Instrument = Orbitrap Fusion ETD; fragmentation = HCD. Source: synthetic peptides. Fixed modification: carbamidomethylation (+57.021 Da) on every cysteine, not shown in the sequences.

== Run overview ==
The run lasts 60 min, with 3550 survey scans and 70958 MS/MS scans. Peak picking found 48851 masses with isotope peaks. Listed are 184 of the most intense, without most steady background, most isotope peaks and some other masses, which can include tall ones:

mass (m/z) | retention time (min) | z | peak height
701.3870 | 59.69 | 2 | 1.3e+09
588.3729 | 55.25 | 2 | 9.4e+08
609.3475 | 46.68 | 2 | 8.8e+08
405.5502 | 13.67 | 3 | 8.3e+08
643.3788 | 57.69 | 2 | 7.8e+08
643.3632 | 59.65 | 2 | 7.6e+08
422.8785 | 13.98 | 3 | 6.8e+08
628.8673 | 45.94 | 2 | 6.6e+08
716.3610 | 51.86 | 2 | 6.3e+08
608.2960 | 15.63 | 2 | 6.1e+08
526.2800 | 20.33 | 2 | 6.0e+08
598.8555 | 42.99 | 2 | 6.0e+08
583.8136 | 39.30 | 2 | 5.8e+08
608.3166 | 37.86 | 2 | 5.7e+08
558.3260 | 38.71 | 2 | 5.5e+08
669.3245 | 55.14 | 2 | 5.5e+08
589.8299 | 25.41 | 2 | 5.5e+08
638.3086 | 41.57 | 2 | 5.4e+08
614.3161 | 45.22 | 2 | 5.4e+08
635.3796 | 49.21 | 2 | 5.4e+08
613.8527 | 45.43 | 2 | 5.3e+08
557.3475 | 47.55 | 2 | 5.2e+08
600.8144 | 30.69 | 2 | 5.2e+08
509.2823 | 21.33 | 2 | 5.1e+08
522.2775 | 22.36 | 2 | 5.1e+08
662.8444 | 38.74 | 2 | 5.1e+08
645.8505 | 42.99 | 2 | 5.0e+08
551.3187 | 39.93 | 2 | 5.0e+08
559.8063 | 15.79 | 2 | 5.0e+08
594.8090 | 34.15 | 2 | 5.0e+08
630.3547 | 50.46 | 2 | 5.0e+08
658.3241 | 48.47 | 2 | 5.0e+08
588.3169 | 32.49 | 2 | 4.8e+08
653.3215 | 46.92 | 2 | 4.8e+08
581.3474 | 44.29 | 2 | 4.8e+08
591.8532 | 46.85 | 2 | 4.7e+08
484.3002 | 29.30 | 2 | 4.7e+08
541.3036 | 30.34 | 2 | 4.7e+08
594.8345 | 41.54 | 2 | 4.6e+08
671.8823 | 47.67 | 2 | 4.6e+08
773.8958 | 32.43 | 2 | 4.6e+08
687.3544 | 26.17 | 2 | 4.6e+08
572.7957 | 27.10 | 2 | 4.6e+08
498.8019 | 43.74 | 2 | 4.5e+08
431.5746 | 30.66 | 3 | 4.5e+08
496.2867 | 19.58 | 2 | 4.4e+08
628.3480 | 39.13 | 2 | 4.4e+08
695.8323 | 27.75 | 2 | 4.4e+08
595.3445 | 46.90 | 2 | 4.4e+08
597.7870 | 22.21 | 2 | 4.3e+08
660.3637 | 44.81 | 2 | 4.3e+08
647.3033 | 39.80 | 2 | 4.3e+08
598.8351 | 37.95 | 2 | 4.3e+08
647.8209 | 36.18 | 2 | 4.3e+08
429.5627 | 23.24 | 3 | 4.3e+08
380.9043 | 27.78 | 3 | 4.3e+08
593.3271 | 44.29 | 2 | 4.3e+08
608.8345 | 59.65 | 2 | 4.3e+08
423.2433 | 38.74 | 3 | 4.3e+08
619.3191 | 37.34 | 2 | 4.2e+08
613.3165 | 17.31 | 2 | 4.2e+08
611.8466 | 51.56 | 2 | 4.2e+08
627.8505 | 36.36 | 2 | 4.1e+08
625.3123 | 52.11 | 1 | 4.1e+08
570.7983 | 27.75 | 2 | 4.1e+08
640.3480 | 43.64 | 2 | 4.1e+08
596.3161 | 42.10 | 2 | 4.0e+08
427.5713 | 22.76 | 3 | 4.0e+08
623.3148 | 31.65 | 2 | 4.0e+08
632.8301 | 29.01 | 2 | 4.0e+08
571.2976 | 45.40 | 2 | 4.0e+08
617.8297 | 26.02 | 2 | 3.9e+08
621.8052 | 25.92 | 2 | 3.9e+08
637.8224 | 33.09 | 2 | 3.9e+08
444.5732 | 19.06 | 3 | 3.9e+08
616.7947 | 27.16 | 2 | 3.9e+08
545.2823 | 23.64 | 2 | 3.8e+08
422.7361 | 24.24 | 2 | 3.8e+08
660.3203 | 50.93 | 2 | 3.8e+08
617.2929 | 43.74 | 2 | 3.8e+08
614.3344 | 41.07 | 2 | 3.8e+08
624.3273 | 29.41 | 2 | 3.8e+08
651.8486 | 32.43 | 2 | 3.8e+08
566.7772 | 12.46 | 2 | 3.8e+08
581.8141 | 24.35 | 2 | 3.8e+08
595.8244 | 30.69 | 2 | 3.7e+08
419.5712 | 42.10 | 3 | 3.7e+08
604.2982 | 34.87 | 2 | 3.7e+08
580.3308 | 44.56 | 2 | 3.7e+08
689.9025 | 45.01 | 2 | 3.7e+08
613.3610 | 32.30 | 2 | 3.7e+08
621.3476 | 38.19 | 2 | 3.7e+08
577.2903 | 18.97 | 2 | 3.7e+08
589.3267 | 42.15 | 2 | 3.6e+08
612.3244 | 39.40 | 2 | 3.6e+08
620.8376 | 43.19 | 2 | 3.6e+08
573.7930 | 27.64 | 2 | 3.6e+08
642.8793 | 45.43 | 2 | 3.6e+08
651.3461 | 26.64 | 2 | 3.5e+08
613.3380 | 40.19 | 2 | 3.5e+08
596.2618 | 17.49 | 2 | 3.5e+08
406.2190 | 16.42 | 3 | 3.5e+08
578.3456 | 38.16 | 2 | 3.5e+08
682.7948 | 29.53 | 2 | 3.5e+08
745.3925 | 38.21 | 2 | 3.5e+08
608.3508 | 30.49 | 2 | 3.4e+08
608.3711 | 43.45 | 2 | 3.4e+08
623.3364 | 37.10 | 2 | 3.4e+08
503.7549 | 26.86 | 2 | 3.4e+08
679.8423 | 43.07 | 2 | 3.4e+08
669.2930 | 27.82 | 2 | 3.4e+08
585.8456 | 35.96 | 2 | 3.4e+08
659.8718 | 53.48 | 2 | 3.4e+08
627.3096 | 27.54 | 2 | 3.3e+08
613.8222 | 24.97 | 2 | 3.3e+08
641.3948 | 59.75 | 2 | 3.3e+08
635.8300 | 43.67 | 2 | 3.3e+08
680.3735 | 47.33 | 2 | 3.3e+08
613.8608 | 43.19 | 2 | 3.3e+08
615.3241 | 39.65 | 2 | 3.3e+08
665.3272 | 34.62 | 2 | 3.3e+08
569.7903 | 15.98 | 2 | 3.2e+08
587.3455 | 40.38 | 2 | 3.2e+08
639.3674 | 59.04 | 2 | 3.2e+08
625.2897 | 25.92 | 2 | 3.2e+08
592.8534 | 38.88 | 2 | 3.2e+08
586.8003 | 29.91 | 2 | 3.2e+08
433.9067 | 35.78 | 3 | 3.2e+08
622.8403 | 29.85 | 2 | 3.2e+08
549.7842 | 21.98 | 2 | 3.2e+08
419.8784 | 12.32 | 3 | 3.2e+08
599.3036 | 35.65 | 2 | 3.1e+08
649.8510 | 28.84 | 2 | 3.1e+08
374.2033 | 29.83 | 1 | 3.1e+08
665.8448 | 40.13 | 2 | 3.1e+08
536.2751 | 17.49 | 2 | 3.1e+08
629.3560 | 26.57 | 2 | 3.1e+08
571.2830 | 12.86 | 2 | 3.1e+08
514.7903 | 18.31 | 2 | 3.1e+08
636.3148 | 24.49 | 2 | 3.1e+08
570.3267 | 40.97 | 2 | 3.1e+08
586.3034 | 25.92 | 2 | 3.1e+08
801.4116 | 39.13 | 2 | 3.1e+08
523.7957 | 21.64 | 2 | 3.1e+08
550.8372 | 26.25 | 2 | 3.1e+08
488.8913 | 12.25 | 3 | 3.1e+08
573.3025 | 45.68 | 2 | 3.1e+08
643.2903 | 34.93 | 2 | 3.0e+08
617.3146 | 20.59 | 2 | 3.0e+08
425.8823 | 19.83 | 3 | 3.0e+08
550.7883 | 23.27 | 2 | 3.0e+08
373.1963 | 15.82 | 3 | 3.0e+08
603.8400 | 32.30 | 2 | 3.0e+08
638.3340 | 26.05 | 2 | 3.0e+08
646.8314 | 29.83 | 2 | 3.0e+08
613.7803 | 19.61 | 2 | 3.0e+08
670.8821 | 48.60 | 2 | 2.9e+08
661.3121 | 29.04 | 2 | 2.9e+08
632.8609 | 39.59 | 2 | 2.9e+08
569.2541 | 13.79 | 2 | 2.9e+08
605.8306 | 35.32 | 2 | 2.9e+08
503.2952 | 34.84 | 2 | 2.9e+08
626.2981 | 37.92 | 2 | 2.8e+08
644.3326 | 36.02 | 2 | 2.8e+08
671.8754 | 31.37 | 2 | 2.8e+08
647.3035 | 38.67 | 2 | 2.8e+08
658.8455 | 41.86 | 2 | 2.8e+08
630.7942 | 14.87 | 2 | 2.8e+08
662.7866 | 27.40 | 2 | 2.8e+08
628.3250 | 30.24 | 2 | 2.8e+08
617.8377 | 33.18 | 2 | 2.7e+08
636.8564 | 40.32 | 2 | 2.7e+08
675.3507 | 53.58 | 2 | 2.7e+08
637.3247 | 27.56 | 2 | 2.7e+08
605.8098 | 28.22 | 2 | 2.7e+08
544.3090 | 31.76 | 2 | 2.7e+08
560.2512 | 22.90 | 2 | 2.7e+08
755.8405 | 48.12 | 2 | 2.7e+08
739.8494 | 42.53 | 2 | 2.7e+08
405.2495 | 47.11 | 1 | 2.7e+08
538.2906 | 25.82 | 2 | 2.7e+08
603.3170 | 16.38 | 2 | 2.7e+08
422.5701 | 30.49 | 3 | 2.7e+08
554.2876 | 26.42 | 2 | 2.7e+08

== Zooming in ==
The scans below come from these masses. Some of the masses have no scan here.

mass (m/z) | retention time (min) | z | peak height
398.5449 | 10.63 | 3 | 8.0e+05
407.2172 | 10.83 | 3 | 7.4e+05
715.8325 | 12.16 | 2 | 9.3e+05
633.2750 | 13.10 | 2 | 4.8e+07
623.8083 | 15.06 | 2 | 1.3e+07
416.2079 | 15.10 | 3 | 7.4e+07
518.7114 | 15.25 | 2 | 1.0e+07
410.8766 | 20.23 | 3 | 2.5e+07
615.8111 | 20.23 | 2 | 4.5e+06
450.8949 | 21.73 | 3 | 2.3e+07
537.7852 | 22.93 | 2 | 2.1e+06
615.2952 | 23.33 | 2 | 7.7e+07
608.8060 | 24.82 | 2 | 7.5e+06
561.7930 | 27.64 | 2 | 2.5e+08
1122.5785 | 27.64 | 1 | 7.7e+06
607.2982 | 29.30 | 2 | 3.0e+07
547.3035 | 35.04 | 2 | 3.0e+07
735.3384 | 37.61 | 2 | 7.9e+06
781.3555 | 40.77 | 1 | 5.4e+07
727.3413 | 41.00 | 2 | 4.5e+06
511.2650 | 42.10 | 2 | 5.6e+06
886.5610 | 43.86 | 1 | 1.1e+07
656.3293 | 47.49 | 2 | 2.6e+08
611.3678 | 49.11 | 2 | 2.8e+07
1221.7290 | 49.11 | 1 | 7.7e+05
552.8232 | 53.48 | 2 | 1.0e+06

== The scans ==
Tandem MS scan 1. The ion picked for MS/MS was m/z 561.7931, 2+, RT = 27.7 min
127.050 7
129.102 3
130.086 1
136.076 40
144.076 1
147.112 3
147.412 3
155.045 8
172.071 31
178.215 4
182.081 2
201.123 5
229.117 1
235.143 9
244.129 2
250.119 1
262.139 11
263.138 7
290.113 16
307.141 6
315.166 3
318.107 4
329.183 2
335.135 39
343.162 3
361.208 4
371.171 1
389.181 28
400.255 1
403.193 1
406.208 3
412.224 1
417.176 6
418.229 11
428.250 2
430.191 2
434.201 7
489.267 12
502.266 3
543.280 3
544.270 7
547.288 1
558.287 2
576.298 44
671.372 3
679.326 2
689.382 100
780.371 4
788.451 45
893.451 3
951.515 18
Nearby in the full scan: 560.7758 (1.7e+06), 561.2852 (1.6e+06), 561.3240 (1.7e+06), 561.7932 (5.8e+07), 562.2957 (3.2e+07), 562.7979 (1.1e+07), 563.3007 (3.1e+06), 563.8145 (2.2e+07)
Putative peptide: GNYVLSAGVDK, 0.99
Peak assignments: 147.112: y1 +K | 262.139: y2 +D | 361.208: y3 +V | 418.229: y4 +G | 489.267: y5 +A | 576.298: y6 +S | 689.382: y7 +L | 788.451: y8 +V | 951.515: y9 +Y | 172.071: b2 +GN | 335.135: b3 +Y | 434.201: b4 +V | 547.288: b5 +L | 129.102: y1-H2O | 130.086: y1-NH3 | 244.129: y2-H2O | 558.287: y6-H2O | 671.372: y7-H2O | 155.045: b2-NH3 | 318.107: b3-NH3 | 417.176: b4-NH3 | 144.076: a2 | 307.141: a3 | 406.208: a4 | 201.123: internal LS | 235.143: internal YV-CO | 263.138: internal YV | 315.166: internal SAGV | 329.183: internal LSAG | 343.162: internal AGVD | 136.076: imm. Y

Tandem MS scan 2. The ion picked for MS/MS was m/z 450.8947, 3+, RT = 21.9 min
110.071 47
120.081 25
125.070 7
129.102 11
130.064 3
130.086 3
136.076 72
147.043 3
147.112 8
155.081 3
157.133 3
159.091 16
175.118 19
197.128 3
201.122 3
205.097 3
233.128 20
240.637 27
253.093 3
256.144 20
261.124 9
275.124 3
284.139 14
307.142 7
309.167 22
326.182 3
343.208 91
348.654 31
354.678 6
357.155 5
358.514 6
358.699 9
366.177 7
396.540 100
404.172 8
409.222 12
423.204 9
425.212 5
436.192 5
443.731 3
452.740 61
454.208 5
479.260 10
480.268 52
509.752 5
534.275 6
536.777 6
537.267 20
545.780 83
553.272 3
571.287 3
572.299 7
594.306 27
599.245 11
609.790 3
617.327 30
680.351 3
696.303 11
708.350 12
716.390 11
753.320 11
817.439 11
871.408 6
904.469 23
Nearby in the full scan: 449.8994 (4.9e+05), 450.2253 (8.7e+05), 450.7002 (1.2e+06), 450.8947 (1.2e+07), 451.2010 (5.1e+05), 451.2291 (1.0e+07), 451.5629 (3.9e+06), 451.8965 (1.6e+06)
Putative peptide: YPWSTVHHPAR, 0.99
Peak assignments: 175.118: y1 +R | 343.208: y3 +PA | 480.268: y4 +H | 240.637: y4²⁺ | 617.327: y5 +H | 309.167: y5²⁺ | 716.390: y6 +V | 358.699: y6²⁺ | 817.439: y7 +T | 409.222: y7²⁺ | 904.469: y8 +S | 452.740: y8²⁺ | 545.780: y9²⁺ +W | 594.306: y10²⁺ +P | 396.540: y10³⁺ | 261.124: b2 +YP | 871.408: b7 | 326.182: y3-NH3 | 443.731: y8-H2O²⁺ | 536.777: y9-H2O²⁺ | 537.267: y9-NH3²⁺ | 233.128: a2 | 201.122: internal TV | 256.144: internal PW-CO | 275.124: internal HH | 284.139: internal PW | 425.212: internal STVH | 571.287: internal PWSTV | 708.350: internal PWSTVH | 110.071: imm. H | 136.076: imm. Y | 159.091: imm. W

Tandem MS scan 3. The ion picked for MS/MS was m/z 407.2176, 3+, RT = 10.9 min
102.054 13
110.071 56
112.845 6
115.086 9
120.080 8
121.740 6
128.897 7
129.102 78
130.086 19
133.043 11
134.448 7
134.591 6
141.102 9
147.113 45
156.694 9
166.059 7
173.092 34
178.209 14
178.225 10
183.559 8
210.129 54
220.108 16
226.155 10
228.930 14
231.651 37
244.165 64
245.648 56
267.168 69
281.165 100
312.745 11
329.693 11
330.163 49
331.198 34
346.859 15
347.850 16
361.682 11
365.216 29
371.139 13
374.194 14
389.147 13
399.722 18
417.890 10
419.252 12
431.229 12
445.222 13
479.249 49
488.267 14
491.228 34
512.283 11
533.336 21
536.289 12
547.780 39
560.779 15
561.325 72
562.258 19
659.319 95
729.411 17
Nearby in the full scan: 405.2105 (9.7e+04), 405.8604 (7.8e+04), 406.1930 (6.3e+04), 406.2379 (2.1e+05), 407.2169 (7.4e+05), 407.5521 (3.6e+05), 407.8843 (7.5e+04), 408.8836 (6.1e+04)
Putative peptide: (+26)-VHRAAPACSPK, 0.90
Peak assignments: 147.113: y1 +K | 244.165: y2 +P | 331.198: y3 +S | 491.228: y4 +C | 562.258: y5 +A | 659.319: y6 +P | 330.163: y6²⁺ | 479.249: y9²⁺ +RAA | 547.780: y10²⁺ +H | 419.252: b3 +(+26)-VHR | 210.129: b3²⁺ | 245.648: b4²⁺ +A | 561.325: b5 +A | 281.165: b5²⁺ | 329.693: b6²⁺ +P | 729.411: b7 +A | 365.216: b7²⁺ | 445.222: b8²⁺ +C | 129.102: y1-H2O | 130.086: y1-NH3 | 226.155: y2-H2O | 533.336: a5 | 110.071: imm. H | 133.043: imm. C(cam)

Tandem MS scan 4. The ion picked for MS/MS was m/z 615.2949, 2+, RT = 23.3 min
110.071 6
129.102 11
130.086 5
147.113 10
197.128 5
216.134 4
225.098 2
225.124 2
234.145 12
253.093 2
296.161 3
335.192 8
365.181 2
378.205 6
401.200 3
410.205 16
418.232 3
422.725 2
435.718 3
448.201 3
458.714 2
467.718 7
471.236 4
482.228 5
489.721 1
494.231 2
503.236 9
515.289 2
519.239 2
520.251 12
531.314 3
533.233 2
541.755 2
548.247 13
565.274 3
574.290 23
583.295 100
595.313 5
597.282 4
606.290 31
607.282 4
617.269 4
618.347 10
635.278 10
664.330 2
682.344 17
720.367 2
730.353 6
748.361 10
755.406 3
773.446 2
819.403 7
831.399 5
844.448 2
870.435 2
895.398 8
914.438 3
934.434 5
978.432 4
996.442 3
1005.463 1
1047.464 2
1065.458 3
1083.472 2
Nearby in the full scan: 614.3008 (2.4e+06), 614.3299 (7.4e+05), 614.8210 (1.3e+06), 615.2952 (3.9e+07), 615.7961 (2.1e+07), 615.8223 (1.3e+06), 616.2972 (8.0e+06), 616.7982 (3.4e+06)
Putative peptide: (pyro)-QIADHSLM(ox)TSK, 0.99
Peak assignments: 147.113: y1 +K | 234.145: y2 +S | 335.192: y3 +T | 482.228: y4 +M(ox) | 595.313: y5 +L | 682.344: y6 +S | 819.403: y7 +H | 410.205: y7²⁺ | 934.434: y8 +D | 467.718: y8²⁺ | 1005.463: y9 +A | 503.236: y9²⁺ | 225.124: b2 +(pyro)-QI | 296.161: b3 +A | 548.247: b5 +DH | 635.278: b6 +S | 748.361: b7 +L | 895.398: b8 +M(ox) | 448.201: b8²⁺ | 996.442: b9 +T | 1083.472: b10 +S | 129.102: y1-H2O | 130.086: y1-NH3 | 216.134: y2-H2O | 418.232: y4-CH4SO | 531.314: y5-CH4SO | 618.347: y6-CH4SO | 664.330: y6-H2O | 755.406: y7-CH4SO | 378.205: y7-CH4SO²⁺ | 401.200: y7-H2O²⁺ | 870.435: y8-CH4SO | 435.718: y8-CH4SO²⁺ | 458.714: y8-H2O²⁺ | 471.236: y9-CH4SO²⁺ | 494.231: y9-H2O²⁺ | 617.269: b6-H2O | 730.353: b7-H2O | 831.399: b8-CH4SO | 978.432: b9-H2O | 489.721: b9-H2O²⁺ | 1065.458: b10-H2O | 533.233: b10-H2O²⁺ | 197.128: a2 | 520.251: a5 | 607.282: a6 | 720.367: a7 | 583.295: precursor-CH4SO²⁺ | 606.290: precursor-H2O²⁺ | 225.098: internal HS | 253.093: internal DH | 110.071: imm. H

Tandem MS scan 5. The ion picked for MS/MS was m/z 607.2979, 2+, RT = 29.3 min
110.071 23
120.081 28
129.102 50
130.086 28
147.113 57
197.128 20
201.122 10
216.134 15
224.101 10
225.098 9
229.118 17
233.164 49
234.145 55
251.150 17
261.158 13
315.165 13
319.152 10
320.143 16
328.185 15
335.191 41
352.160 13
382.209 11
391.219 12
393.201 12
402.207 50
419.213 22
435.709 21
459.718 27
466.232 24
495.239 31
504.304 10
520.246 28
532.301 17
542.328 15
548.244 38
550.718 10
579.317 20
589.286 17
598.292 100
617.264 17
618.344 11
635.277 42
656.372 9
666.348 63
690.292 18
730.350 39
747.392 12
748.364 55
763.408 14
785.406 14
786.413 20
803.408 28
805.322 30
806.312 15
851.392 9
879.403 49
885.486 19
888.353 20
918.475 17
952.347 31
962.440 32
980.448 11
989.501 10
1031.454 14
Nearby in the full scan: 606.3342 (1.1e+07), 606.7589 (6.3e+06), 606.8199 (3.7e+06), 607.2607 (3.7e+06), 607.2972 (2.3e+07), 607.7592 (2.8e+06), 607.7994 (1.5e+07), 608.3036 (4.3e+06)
Against scan 4, this peptide measures about 15.99 Da lighter. Shared peaks include that scan's b5, b6, b7, y1, y2 and y3. Moved by the same mass: scan 4's b8 to 879.403, b9 to 980.448, y4 to 466.232, y5 to 579.317, y6 to 666.348.
Putative peptide: (pyro)-QIADHSLMTSK, 0.99
Peak assignments: 147.113: y1 +K | 234.145: y2 +S | 335.191: y3 +T | 466.232: y4 +M | 579.317: y5 +L | 666.348: y6 +S | 803.408: y7 +H | 402.207: y7²⁺ | 459.718: y8²⁺ +D | 495.239: y9²⁺ +A | 548.244: b5 | 635.277: b6 +S | 748.364: b7 +L | 879.403: b8 +M | 980.448: b9 +T | 129.102: y1-H2O | 130.086: y1-NH3 | 216.134: y2-H2O | 393.201: y7-H2O²⁺ | 617.264: b6-H2O | 730.350: b7-H2O | 962.440: b9-H2O | 197.128: a2 | 520.246: a5 | 598.292: precursor-H2O²⁺ | 201.122: internal SL | 225.098: internal HS | 110.071: imm. H

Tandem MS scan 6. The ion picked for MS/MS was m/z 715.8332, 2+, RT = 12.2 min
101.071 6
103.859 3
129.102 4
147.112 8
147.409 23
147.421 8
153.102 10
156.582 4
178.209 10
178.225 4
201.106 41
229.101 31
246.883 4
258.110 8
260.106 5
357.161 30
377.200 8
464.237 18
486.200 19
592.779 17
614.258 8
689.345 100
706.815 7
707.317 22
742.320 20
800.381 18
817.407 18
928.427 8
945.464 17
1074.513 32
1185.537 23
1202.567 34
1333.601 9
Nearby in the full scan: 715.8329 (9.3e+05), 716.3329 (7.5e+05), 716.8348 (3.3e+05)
Putative peptide: QEVEKHCRCGK, 0.90
Peak assignments: 147.112: y1 +K | 945.464: y7 | 1074.513: y8 +E | 258.110: b2 +QE | 614.258: b9²⁺ | 129.102: y1-H2O | 928.427: y7-NH3 | 101.071: a1 | 706.815: precursor-H2O²⁺ | 707.317: precursor-NH3²⁺

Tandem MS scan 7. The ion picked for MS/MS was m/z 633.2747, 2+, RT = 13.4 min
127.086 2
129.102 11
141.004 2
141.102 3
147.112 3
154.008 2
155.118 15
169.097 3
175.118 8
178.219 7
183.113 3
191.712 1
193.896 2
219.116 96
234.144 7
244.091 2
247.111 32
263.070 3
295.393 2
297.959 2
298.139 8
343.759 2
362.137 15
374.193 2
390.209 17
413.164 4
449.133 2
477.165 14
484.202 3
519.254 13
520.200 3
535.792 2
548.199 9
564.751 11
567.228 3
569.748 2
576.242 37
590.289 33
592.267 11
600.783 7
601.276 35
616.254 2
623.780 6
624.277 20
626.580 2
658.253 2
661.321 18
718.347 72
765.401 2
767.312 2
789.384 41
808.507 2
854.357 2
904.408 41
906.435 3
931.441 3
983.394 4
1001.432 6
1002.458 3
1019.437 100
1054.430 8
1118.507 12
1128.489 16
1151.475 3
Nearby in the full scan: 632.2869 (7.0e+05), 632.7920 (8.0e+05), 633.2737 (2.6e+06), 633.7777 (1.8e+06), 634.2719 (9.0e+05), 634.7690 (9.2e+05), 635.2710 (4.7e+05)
Putative peptide: M(ox)VDDAGAAESQR, 0.99
Peak assignments: 175.118: y1 +R | 390.209: y3 +SQ | 519.254: y4 +E | 590.289: y5 +A | 661.321: y6 +A | 718.347: y7 +G | 789.384: y8 +A | 904.408: y9 +D | 1019.437: y10 +D | 1118.507: y11 +V | 247.111: b2 +M(ox)V | 362.137: b3 +D | 477.165: b4 +D | 548.199: b5 +A | 1001.432: y10-H2O | 183.113: b2-CH4SO | 298.139: b3-CH4SO | 413.164: b4-CH4SO | 484.202: b5-CH4SO | 658.253: b7-H2O | 219.116: a2 | 520.200: a5 | 601.276: precursor-CH4SO²⁺ | 244.091: internal DAG

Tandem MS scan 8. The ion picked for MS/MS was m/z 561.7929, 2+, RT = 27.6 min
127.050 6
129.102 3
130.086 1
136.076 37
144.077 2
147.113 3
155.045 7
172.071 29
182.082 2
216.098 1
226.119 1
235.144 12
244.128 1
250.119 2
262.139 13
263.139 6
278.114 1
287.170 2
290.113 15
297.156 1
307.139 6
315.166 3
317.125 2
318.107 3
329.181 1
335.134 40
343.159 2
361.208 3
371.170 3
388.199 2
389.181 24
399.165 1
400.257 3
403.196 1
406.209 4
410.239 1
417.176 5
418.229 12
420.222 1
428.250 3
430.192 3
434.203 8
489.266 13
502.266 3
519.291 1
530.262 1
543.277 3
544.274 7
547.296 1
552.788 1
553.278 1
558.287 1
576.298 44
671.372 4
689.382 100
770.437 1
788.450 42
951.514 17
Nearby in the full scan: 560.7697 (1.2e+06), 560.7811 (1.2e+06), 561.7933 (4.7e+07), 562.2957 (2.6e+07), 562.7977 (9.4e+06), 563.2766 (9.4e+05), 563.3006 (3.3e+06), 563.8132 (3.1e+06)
Same precursor as scan 1 and at about the same time. The peaks in common include scan 1's y2, y3, y4, y5, y6, y7, y8 and y9.
Putative peptide: GNYVLSAGVDK, 0.99
Peak assignments: 147.113: y1 +K | 262.139: y2 +D | 361.208: y3 +V | 418.229: y4 +G | 489.266: y5 +A | 576.298: y6 +S | 689.382: y7 +L | 788.450: y8 +V | 951.514: y9 +Y | 172.071: b2 +GN | 335.134: b3 +Y | 434.203: b4 +V | 129.102: y1-H2O | 130.086: y1-NH3 | 244.128: y2-H2O | 558.287: y6-H2O | 671.372: y7-H2O | 770.437: y8-H2O | 155.045: b2-NH3 | 317.125: b3-H2O | 318.107: b3-NH3 | 417.176: b4-NH3 | 530.262: b5-NH3 | 144.077: a2 | 307.139: a3 | 406.209: a4 | 552.788: precursor-H2O²⁺ | 553.278: precursor-NH3²⁺ | 216.098: internal SAG | 235.144: internal YV-CO | 250.119: internal NY-CO | 263.139: internal YV | 278.114: internal NY | 315.166: internal SAGV | 329.181: internal LSAG | 343.159: internal AGVD | 136.076: imm. Y

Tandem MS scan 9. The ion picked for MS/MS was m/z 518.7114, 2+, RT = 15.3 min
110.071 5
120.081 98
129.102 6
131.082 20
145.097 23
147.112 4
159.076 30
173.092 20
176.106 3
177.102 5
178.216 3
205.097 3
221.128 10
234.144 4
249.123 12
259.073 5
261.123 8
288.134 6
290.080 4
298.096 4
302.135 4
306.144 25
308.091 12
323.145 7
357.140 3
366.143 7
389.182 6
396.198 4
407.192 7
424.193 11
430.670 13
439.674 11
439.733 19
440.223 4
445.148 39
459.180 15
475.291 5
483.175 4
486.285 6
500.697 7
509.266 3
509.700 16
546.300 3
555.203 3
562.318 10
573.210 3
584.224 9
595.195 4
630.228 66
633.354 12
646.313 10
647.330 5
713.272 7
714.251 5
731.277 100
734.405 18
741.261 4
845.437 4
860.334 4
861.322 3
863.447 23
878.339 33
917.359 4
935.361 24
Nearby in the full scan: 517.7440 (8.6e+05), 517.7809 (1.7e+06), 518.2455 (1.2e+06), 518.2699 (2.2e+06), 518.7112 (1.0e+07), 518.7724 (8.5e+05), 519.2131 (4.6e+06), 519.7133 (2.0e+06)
Putative peptide: TGFTGQHCE, 0.99
Peak assignments: 308.091: y2 +CE | 445.148: y3 +H | 573.210: y4 +Q | 630.228: y5 +G | 731.277: y6 +T | 366.143: y6²⁺ | 878.339: y7 +F | 439.674: y7²⁺ | 935.361: y8 +G | 159.076: b2 +TG | 306.144: b3 +F | 407.192: b4 +T | 290.080: y2-H2O | 555.203: y4-H2O | 713.272: y6-H2O | 714.251: y6-NH3 | 357.140: y6-H2O²⁺ | 860.334: y7-H2O | 861.322: y7-NH3 | 430.670: y7-H2O²⁺ | 917.359: y8-H2O | 459.180: y8-H2O²⁺ | 288.134: b3-H2O | 389.182: b4-H2O | 131.082: a2 | 509.700: precursor-H2O²⁺ | 177.102: internal GF-CO | 205.097: internal GF | 221.128: internal FT-CO | 249.123: internal FT | 298.096: internal HC | 323.145: internal GQH | 424.193: internal TGQH | 483.175: internal GQHC | 110.071: imm. H | 120.081: imm. F

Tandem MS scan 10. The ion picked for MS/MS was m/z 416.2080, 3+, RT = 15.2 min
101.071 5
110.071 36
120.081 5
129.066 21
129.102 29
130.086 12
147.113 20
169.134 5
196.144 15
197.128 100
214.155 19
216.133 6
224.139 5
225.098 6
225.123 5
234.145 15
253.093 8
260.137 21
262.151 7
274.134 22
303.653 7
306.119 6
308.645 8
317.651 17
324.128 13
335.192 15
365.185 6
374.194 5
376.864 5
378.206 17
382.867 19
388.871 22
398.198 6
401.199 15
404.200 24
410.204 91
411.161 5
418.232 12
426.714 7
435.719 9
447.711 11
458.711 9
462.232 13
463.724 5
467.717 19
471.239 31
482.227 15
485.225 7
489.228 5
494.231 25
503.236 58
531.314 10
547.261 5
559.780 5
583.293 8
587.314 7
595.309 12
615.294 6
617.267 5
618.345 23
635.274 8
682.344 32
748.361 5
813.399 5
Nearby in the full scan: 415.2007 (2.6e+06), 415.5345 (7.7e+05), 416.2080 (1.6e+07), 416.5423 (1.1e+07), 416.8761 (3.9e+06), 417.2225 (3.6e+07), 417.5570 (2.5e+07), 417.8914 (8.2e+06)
Compared with scan 4, this peptide measures about 17.03 Da heavier. The peaks in common include that scan's y2, y3, y4, y5, y6, y7²⁺, y8²⁺ and y9²⁺.
Putative peptide: QIADHSLM(ox)TSK, 0.99
Peak assignments: 147.113: y1 +K | 234.145: y2 +S | 335.192: y3 +T | 482.227: y4 +M(ox) | 595.309: y5 +L | 682.344: y6 +S | 410.204: y7²⁺ +H | 467.717: y8²⁺ +D | 503.236: y9²⁺ +A | 559.780: y10²⁺ +I | 129.102: y1-H2O | 130.086: y1-NH3 | 216.133: y2-H2O | 418.232: y4-CH4SO | 531.314: y5-CH4SO | 618.345: y6-CH4SO | 378.206: y7-CH4SO²⁺ | 401.199: y7-H2O²⁺ | 435.719: y8-CH4SO²⁺ | 458.711: y8-H2O²⁺ | 471.239: y9-CH4SO²⁺ | 494.231: y9-H2O²⁺ | 224.139: b2-H2O | 225.123: b2-NH3 | 547.261: b5-H2O | 274.134: b5-H2O²⁺ | 635.274: b6-NH3 | 317.651: b6-H2O²⁺ | 748.361: b7-NH3 | 374.194: b7-H2O²⁺ | 447.711: b8-H2O²⁺ | 101.071: a1 | 214.155: a2 | 225.098: internal HS | 253.093: internal DH | 324.128: internal ADH | 411.161: internal ADHS | 110.071: imm. H

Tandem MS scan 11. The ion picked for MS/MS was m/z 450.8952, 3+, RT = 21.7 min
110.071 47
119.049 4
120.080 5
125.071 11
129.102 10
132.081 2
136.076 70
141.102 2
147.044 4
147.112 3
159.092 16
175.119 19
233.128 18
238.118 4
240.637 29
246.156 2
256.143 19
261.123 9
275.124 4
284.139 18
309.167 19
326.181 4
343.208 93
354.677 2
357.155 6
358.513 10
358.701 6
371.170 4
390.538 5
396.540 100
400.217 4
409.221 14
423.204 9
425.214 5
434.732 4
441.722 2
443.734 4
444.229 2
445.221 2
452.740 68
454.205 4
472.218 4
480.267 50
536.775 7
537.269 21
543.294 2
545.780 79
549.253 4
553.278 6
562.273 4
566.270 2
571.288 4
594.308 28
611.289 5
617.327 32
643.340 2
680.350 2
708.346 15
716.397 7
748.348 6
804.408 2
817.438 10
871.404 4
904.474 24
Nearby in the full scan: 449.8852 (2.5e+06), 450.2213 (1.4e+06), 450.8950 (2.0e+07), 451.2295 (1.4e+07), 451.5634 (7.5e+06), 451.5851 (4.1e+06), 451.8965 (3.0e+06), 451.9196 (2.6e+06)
Same precursor as scan 2 and at about the same time. Recurring here: that scan's y6²⁺, y7, y7²⁺, y8, y8²⁺, y9²⁺, y10²⁺ and y10³⁺.
Putative peptide: YPWSTVHHPAR, 0.99
Peak assignments: 175.119: y1 +R | 246.156: y2 +A | 343.208: y3 +P | 480.267: y4 +H | 240.637: y4²⁺ | 617.327: y5 +H | 309.167: y5²⁺ | 716.397: y6 +V | 358.701: y6²⁺ | 817.438: y7 +T | 409.221: y7²⁺ | 904.474: y8 +S | 452.740: y8²⁺ | 545.780: y9²⁺ +W | 594.308: y10²⁺ +P | 396.540: y10³⁺ | 261.123: b2 +YP | 871.404: b7 | 326.181: y3-NH3 | 400.217: y7-H2O²⁺ | 443.734: y8-H2O²⁺ | 444.229: y8-NH3²⁺ | 536.775: y9-H2O²⁺ | 537.269: y9-NH3²⁺ | 233.128: a2 | 445.221: precursor-NH3³⁺ | 256.143: internal PW-CO | 275.124: internal HH | 284.139: internal PW | 371.170: internal PWS | 425.214: internal STVH | 472.218: internal PWST | 571.288: internal PWSTV | 708.346: internal PWSTVH | 110.071: imm. H | 136.076: imm. Y | 159.092: imm. W

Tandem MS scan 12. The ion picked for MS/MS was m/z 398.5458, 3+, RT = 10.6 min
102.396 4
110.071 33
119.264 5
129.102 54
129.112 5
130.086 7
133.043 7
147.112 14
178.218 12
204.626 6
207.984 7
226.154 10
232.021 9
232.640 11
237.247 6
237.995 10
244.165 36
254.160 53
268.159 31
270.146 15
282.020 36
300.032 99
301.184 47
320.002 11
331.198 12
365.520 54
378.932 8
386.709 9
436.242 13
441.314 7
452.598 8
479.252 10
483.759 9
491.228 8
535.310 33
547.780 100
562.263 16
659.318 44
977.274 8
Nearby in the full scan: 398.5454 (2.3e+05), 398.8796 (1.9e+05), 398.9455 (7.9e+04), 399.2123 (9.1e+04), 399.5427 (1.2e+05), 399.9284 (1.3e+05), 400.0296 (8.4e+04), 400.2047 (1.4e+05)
Against scan 3, the neutral mass is about 26.02 Da lighter. Shared peaks include scan 3's y1, y2, y3, y4, y5, y6, y9²⁺ and y10²⁺. Moved by the same mass, divided by the ion's charge: that scan's b4²⁺ to 232.640, b5 to 535.310, b5²⁺ to 268.159.
Putative peptide: VHRAAPACSPK, 0.99
Peak assignments: 147.112: y1 +K | 244.165: y2 +P | 331.198: y3 +S | 491.228: y4 +C | 562.263: y5 +A | 659.318: y6 +P | 479.252: y9²⁺ +RAA | 547.780: y10²⁺ +H | 365.520: y10³⁺ | 232.640: b4²⁺ | 535.310: b5 +A | 268.159: b5²⁺ | 129.102: y1-H2O | 130.086: y1-NH3 | 226.154: y2-H2O | 436.242: internal HRAA | 110.071: imm. H | 129.112: imm. R | 133.043: imm. C(cam)

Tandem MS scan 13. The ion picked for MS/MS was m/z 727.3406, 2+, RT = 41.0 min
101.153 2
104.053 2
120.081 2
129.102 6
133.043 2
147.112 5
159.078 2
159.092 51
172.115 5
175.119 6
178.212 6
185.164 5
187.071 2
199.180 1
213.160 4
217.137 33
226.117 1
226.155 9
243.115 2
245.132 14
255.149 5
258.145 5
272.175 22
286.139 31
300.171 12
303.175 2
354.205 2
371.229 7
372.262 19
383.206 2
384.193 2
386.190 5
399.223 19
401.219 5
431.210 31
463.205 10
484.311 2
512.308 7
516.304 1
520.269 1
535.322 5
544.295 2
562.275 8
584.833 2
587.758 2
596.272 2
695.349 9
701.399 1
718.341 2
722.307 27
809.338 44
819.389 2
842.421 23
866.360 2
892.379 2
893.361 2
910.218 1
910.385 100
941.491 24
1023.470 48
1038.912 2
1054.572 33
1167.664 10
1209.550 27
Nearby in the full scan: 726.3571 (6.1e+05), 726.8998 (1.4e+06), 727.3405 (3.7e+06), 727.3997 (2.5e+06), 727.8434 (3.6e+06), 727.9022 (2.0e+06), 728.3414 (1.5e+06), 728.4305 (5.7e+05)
Putative peptide: MLWITSCVCQR, 0.99
Peak assignments: 175.119: y1 +R | 303.175: y2 +Q | 463.205: y3 +C | 562.275: y4 +V | 722.307: y5 +C | 809.338: y6 +S | 910.385: y7 +T | 1023.470: y8 +I | 1209.550: y9 +W | 245.132: b2 +ML | 431.210: b3 +W | 544.295: b4 +I | 893.361: y7-NH3 | 596.272: y9-H2O²⁺ | 217.137: a2 | 516.304: a4 | 718.341: precursor-H2O²⁺ | 272.175: internal LW-CO | 300.171: internal LW | 383.206: internal WIT-H2O | 401.219: internal WIT | 104.053: imm. M | 133.043: imm. C(cam) | 159.092: imm. W

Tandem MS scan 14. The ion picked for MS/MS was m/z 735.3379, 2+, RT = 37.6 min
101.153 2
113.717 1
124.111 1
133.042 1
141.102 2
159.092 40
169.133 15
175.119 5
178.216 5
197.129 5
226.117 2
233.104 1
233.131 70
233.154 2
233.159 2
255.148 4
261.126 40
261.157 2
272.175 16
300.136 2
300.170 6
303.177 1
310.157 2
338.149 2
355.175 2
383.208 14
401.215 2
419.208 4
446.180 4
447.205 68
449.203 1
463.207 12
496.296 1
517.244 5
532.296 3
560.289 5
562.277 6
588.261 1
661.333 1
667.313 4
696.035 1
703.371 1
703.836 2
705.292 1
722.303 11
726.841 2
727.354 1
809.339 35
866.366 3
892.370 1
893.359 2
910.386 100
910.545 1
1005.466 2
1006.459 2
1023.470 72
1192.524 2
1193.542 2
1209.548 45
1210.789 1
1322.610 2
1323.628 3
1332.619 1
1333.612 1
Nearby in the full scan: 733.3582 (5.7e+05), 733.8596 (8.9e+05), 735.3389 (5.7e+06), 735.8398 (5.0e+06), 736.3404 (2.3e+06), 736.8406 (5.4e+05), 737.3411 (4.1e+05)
Against scan 13, the neutral mass is about 15.99 Da heavier. Shared peaks include scan 13's y2, y3, y4, y5, y6, y7, y8 and y9. Moved by the same mass: scan 13's b2 to 261.126, b3 to 447.205, b4 to 560.289.
Putative peptide: M(ox)LWITSCVCQR, 0.99
Peak assignments: 175.119: y1 +R | 303.177: y2 +Q | 463.207: y3 +C | 562.277: y4 +V | 722.303: y5 +C | 809.339: y6 +S | 910.386: y7 +T | 1023.470: y8 +I | 1209.548: y9 +W | 261.126: b2 +M(ox)L | 447.205: b3 +W | 560.289: b4 +I | 661.333: b5 +T | 446.180: y3-NH3 | 892.370: y7-H2O | 893.359: y7-NH3 | 1005.466: y8-H2O | 1192.524: y9-NH3 | 197.129: b2-CH4SO | 383.208: b3-CH4SO | 496.296: b4-CH4SO | 233.131: a2 | 419.208: a3 | 532.296: a4 | 272.175: internal LW-CO | 300.170: internal LW | 401.215: internal WIT | 133.042: imm. C(cam) | 159.092: imm. W | 1006.459: y8-H2O 13C | 1193.542: y9-NH3 13C

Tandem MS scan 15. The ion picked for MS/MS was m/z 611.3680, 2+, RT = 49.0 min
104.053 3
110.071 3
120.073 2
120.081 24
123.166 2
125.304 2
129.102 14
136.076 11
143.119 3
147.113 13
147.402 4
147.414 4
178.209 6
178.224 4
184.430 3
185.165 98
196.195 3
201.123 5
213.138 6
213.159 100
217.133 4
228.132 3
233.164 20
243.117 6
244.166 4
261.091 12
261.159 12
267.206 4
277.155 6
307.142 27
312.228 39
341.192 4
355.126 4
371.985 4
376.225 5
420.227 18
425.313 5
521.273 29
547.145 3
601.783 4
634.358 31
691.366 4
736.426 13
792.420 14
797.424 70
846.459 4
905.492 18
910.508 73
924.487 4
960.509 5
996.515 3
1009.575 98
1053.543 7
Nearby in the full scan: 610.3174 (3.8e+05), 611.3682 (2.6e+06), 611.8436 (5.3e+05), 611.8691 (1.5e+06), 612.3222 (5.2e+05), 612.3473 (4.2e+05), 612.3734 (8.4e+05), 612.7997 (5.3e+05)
Putative peptide: VIVLYLTLCK, 0.99
Peak assignments: 147.113: y1 +K | 307.142: y2 +C | 420.227: y3 +L | 521.273: y4 +T | 634.358: y5 +L | 797.424: y6 +Y | 910.508: y7 +L | 1009.575: y8 +V | 213.159: b2 +VI | 312.228: b3 +V | 425.313: b4 +L | 129.102: y1-H2O | 185.165: a2 | 277.155: internal LY | 376.225: internal VLY | 136.076: imm. Y

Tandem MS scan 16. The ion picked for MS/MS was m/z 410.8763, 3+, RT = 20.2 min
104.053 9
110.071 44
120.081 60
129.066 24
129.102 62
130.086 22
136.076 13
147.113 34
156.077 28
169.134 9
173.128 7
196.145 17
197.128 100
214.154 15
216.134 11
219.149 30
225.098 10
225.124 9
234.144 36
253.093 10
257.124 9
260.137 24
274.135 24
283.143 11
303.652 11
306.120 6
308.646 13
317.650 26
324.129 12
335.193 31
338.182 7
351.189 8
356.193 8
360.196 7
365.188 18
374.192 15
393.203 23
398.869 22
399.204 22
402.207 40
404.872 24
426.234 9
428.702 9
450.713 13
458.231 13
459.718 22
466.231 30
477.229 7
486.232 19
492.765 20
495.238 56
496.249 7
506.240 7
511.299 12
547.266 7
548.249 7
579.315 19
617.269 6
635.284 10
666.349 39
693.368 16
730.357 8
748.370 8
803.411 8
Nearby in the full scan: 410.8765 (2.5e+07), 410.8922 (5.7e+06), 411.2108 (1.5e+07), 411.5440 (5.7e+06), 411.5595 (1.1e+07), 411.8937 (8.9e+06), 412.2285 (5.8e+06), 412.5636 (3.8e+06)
Relative to scan 10, this peptide measures about 16.00 Da lighter. Shared peaks include that scan's y1, y2 and y3. Shifted by that mass, divided by the ion's charge: that scan's y4 to 466.231, y5 to 579.315, y6 to 666.349, y7²⁺ to 402.207, y8²⁺ to 459.718.
Putative peptide: QIADHSLMTSK, 0.99
Peak assignments: 147.113: y1 +K | 234.144: y2 +S | 335.193: y3 +T | 466.231: y4 +M | 579.315: y5 +L | 666.349: y6 +S | 803.411: y7 +H | 402.207: y7²⁺ | 459.718: y8²⁺ +D | 495.238: y9²⁺ +A | 283.143: b5²⁺ | 129.102: y1-H2O | 130.086: y1-NH3 | 216.134: y2-H2O | 393.203: y7-H2O²⁺ | 450.713: y8-H2O²⁺ | 486.232: y9-H2O²⁺ | 225.124: b2-NH3 | 547.266: b5-H2O | 548.249: b5-NH3 | 274.135: b5-H2O²⁺ | 635.284: b6-NH3 | 317.650: b6-H2O²⁺ | 748.370: b7-NH3 | 374.192: b7-H2O²⁺ | 214.154: a2 | 404.872: precursor-H2O³⁺ | 225.098: internal HS | 253.093: internal DH | 324.129: internal ADH | 338.182: internal HSL | 104.053: imm. M | 110.071: imm. H

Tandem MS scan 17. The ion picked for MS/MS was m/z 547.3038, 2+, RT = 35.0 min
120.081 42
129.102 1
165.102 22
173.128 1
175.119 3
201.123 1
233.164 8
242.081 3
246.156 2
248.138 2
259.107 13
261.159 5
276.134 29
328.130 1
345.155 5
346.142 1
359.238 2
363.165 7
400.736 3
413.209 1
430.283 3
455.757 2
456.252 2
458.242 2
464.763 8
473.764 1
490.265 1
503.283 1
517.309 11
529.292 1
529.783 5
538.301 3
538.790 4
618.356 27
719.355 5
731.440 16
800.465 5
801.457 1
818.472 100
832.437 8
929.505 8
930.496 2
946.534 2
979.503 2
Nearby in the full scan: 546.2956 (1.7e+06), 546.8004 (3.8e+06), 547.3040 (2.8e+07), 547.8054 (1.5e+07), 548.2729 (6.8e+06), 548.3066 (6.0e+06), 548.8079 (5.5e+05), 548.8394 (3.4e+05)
Putative peptide: FQSLTSALAR, 0.99
Peak assignments: 175.119: y1 +R | 246.156: y2 +A | 359.238: y3 +L | 517.309: y5 +SA | 618.356: y6 +T | 731.440: y7 +L | 818.472: y8 +S | 946.534: y9 +Q | 473.764: y9²⁺ | 276.134: b2 +FQ | 363.165: b3 +S | 800.465: y8-H2O | 400.736: y8-H2O²⁺ | 929.505: y9-NH3 | 464.763: y9-H2O²⁺ | 259.107: b2-NH3 | 345.155: b3-H2O | 346.142: b3-NH3 | 458.242: b4-H2O | 248.138: a2 | 538.301: precursor-H2O²⁺ | 538.790: precursor-NH3²⁺ | 173.128: internal SL-CO | 201.123: internal SL | 120.081: imm. F | 801.457: y8-H2O 13C | 930.496: y9-NH3 13C

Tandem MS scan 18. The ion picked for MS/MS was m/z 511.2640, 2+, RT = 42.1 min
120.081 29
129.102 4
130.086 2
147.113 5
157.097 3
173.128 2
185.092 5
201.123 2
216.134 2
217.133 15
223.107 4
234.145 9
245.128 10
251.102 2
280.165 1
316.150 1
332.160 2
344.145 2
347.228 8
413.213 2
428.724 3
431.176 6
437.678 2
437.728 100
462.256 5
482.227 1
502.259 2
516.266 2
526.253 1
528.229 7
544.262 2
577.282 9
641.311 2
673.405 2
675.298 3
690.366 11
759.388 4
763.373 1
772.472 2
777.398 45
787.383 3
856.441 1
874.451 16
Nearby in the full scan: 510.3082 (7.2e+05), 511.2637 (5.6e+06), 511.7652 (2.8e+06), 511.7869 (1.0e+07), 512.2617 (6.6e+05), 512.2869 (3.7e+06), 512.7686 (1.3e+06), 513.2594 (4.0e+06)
Putative peptide: FPSLDDISK, 0.99
Peak assignments: 147.113: y1 +K | 234.145: y2 +S | 347.228: y3 +I | 462.256: y4 +D | 577.282: y5 +D | 690.366: y6 +L | 777.398: y7 +S | 874.451: y8 +P | 437.728: y8²⁺ | 245.128: b2 +FP | 332.160: b3 +S | 675.298: b6 +LDD | 129.102: y1-H2O | 130.086: y1-NH3 | 216.134: y2-H2O | 759.388: y7-H2O | 856.441: y8-H2O | 428.724: y8-H2O²⁺ | 217.133: a2 | 502.259: precursor-H2O²⁺ | 157.097: internal PS-CO | 173.128: internal SL-CO | 185.092: internal PS | 201.123: internal SL | 316.150: internal SLD | 344.145: internal LDD | 431.176: internal SLDD | 528.229: internal PSLDD | 641.311: internal PSLDDI | 120.081: imm. F

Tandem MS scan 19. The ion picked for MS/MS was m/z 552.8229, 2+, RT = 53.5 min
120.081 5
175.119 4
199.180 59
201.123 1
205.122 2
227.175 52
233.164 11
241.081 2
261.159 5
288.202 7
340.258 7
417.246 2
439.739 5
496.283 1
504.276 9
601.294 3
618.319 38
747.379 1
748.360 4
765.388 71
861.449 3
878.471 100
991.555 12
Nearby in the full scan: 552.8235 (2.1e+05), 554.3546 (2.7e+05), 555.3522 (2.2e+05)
Putative peptide: LLLFNSELR, 0.99
Peak assignments: 175.119: y1 +R | 288.202: y2 +L | 417.246: y3 +E | 504.276: y4 +S | 618.319: y5 +N | 765.388: y6 +F | 878.471: y7 +L | 439.739: y7²⁺ | 991.555: y8 +L | 496.283: y8²⁺ | 227.175: b2 +LL | 340.258: b3 +L | 601.294: y5-NH3 | 747.379: y6-H2O | 748.360: y6-NH3 | 861.449: y7-NH3 | 199.180: a2 | 233.164: internal LF-CO | 261.159: internal LF | 120.081: imm. F

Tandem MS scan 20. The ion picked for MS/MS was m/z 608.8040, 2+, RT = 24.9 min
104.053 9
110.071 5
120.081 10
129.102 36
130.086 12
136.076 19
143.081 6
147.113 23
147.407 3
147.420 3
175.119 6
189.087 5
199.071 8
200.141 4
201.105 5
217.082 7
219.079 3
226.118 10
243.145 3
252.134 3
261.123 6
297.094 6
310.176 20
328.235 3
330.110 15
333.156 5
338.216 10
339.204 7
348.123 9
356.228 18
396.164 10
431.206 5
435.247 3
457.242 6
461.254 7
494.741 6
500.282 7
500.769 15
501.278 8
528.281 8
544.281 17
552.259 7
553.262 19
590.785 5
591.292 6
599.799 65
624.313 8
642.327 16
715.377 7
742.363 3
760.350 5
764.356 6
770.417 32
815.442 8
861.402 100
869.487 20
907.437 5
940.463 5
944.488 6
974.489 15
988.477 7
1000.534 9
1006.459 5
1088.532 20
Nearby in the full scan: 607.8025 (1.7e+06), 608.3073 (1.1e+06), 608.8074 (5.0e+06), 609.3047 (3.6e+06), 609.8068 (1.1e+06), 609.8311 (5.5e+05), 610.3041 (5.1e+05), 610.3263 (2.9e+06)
Putative peptide: ESMVKNAFYK, 0.99
Peak assignments: 147.113: y1 +K | 310.176: y2 +Y | 457.242: y3 +F | 528.281: y4 +A | 642.327: y5 +N | 770.417: y6 +K | 869.487: y7 +V | 435.247: y7²⁺ | 1000.534: y8 +M | 500.769: y8²⁺ | 544.281: y9²⁺ +S | 217.082: b2 +ES | 348.123: b3 +M | 907.437: b8 | 129.102: y1-H2O | 130.086: y1-NH3 | 199.071: b2-H2O | 330.110: b3-H2O | 742.363: b7-H2O | 189.087: a2 | 599.799: precursor-H2O²⁺ | 219.079: internal SM | 243.145: internal KN | 333.156: internal NAF | 461.254: internal KNAF | 104.053: imm. M | 120.081: imm. F | 136.076: imm. Y | 501.278: y8²⁺ 13C

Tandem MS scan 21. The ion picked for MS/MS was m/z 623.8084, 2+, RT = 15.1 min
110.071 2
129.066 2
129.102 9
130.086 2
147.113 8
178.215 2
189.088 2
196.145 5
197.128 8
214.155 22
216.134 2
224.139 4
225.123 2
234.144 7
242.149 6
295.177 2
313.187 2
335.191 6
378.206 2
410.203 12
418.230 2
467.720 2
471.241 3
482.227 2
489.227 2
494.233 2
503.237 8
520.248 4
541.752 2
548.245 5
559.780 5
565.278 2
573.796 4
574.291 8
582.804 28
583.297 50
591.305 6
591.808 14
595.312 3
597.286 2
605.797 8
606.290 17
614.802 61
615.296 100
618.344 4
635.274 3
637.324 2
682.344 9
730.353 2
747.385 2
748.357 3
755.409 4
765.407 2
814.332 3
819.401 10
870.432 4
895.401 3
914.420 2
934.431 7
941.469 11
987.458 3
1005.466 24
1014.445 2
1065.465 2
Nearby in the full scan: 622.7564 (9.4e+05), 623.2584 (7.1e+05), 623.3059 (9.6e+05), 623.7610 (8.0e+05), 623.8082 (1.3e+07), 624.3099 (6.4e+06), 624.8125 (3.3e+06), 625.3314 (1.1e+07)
The same neutral mass as scan 10, in a different charge state and at about the same time. Shared peaks include scan 10's y3, y4, y5, y6, y7²⁺, y8²⁺, y9²⁺ and y10²⁺.
Putative peptide: QIADHSLM(ox)TSK, 0.99
Peak assignments: 147.113: y1 +K | 234.144: y2 +S | 335.191: y3 +T | 482.227: y4 +M(ox) | 595.312: y5 +L | 682.344: y6 +S | 819.401: y7 +H | 410.203: y7²⁺ | 934.431: y8 +D | 467.720: y8²⁺ | 1005.466: y9 +A | 503.237: y9²⁺ | 559.780: y10²⁺ +I | 242.149: b2 +QI | 313.187: b3 +A | 565.278: b5 +DH | 129.102: y1-H2O | 130.086: y1-NH3 | 216.134: y2-H2O | 418.230: y4-CH4SO | 618.344: y6-CH4SO | 755.409: y7-CH4SO | 378.206: y7-CH4SO²⁺ | 870.432: y8-CH4SO | 941.469: y9-CH4SO | 987.458: y9-H2O | 471.241: y9-CH4SO²⁺ | 494.233: y9-H2O²⁺ | 224.139: b2-H2O | 225.123: b2-NH3 | 295.177: b3-H2O | 548.245: b5-NH3 | 635.274: b6-NH3 | 747.385: b7-H2O | 748.357: b7-NH3 | 895.401: b8-NH3 | 541.752: b10-H2O²⁺ | 214.155: a2 | 591.808: precursor-CH4SO²⁺ | 614.802: precursor-H2O²⁺ | 615.296: precursor-NH3²⁺ | 189.088: internal TS | 110.071: imm. H

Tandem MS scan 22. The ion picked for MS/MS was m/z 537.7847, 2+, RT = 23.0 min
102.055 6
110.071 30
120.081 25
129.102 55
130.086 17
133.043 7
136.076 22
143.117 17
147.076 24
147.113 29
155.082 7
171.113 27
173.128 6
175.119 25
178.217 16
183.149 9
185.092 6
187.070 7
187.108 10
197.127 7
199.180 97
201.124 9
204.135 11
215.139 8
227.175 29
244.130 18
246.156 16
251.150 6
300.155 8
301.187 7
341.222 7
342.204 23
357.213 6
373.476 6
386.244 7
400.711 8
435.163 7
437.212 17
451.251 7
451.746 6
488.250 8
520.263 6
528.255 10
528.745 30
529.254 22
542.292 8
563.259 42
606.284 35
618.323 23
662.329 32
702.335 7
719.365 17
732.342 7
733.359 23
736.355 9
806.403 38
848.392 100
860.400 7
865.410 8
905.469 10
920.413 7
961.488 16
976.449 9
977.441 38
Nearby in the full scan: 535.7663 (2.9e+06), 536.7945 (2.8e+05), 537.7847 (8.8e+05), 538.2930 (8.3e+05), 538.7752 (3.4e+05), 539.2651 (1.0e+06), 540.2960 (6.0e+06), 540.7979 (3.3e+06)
Putative peptide: LLDAVKQCQ, 0.99
Peak assignments: 147.076: y1 +Q | 435.163: y3 +QC | 563.259: y4 +K | 662.329: y5 +V | 733.359: y6 +A | 848.392: y7 +D | 227.175: b2 +LL | 342.204: b3 +D | 199.180: a2 | 300.155: internal LDA | 133.043: imm. C(cam)

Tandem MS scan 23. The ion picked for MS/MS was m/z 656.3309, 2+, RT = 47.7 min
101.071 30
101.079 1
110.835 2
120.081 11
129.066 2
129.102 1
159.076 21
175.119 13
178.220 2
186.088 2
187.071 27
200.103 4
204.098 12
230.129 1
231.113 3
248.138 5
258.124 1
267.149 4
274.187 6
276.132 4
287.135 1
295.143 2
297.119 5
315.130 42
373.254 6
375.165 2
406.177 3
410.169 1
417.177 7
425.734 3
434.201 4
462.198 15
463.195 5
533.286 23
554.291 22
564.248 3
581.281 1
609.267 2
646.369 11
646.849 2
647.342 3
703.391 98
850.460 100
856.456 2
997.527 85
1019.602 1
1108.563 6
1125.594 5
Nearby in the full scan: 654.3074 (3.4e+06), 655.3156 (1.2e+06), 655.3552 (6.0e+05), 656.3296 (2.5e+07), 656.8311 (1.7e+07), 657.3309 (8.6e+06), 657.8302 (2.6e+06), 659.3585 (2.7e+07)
Putative peptide: DAQFFGLCVVR, 0.99
Peak assignments: 175.119: y1 +R | 274.187: y2 +V | 373.254: y3 +V | 533.286: y4 +C | 646.369: y5 +L | 703.391: y6 +G | 850.460: y7 +F | 425.734: y7²⁺ | 997.527: y8 +F | 1125.594: y9 +Q | 187.071: b2 +DA | 315.130: b3 +Q | 462.198: b4 +F | 609.267: b5 +F | 1108.563: y9-NH3 | 297.119: b3-H2O | 159.076: a2 | 287.135: a3 | 434.201: a4 | 200.103: internal AQ | 248.138: internal QF-CO | 267.149: internal FF-CO | 276.132: internal QF | 295.143: internal FF | 101.071: imm. Q | 120.081: imm. F | 463.195: b4 13C

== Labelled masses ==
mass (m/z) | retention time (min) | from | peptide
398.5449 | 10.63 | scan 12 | VHRAAPACSPK
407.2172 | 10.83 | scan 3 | (+26)-VHRAAPACSPK
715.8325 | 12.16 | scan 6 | QEVEKHCRCGK
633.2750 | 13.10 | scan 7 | M(ox)VDDAGAAESQR
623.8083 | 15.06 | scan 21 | QIADHSLM(ox)TSK
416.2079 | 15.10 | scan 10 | QIADHSLM(ox)TSK
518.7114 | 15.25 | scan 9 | TGFTGQHCE
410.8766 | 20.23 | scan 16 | QIADHSLMTSK
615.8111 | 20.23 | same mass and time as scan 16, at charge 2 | QIADHSLMTSK
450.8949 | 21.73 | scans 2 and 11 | YPWSTVHHPAR
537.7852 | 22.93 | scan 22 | LLDAVKQCQ
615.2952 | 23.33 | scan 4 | (pyro)-QIADHSLM(ox)TSK
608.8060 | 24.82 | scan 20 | ESMVKNAFYK
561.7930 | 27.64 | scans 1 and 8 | GNYVLSAGVDK
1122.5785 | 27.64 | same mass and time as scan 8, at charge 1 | GNYVLSAGVDK
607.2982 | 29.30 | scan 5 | (pyro)-QIADHSLMTSK
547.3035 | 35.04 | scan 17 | FQSLTSALAR
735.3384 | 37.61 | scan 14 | M(ox)LWITSCVCQR
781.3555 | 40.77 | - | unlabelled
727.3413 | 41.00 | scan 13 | MLWITSCVCQR
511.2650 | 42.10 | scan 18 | FPSLDDISK
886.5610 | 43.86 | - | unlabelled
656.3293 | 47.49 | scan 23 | DAQFFGLCVVR
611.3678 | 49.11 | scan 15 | VIVLYLTLCK
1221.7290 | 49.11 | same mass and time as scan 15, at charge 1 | VIVLYLTLCK
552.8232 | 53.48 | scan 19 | LLLFNSELR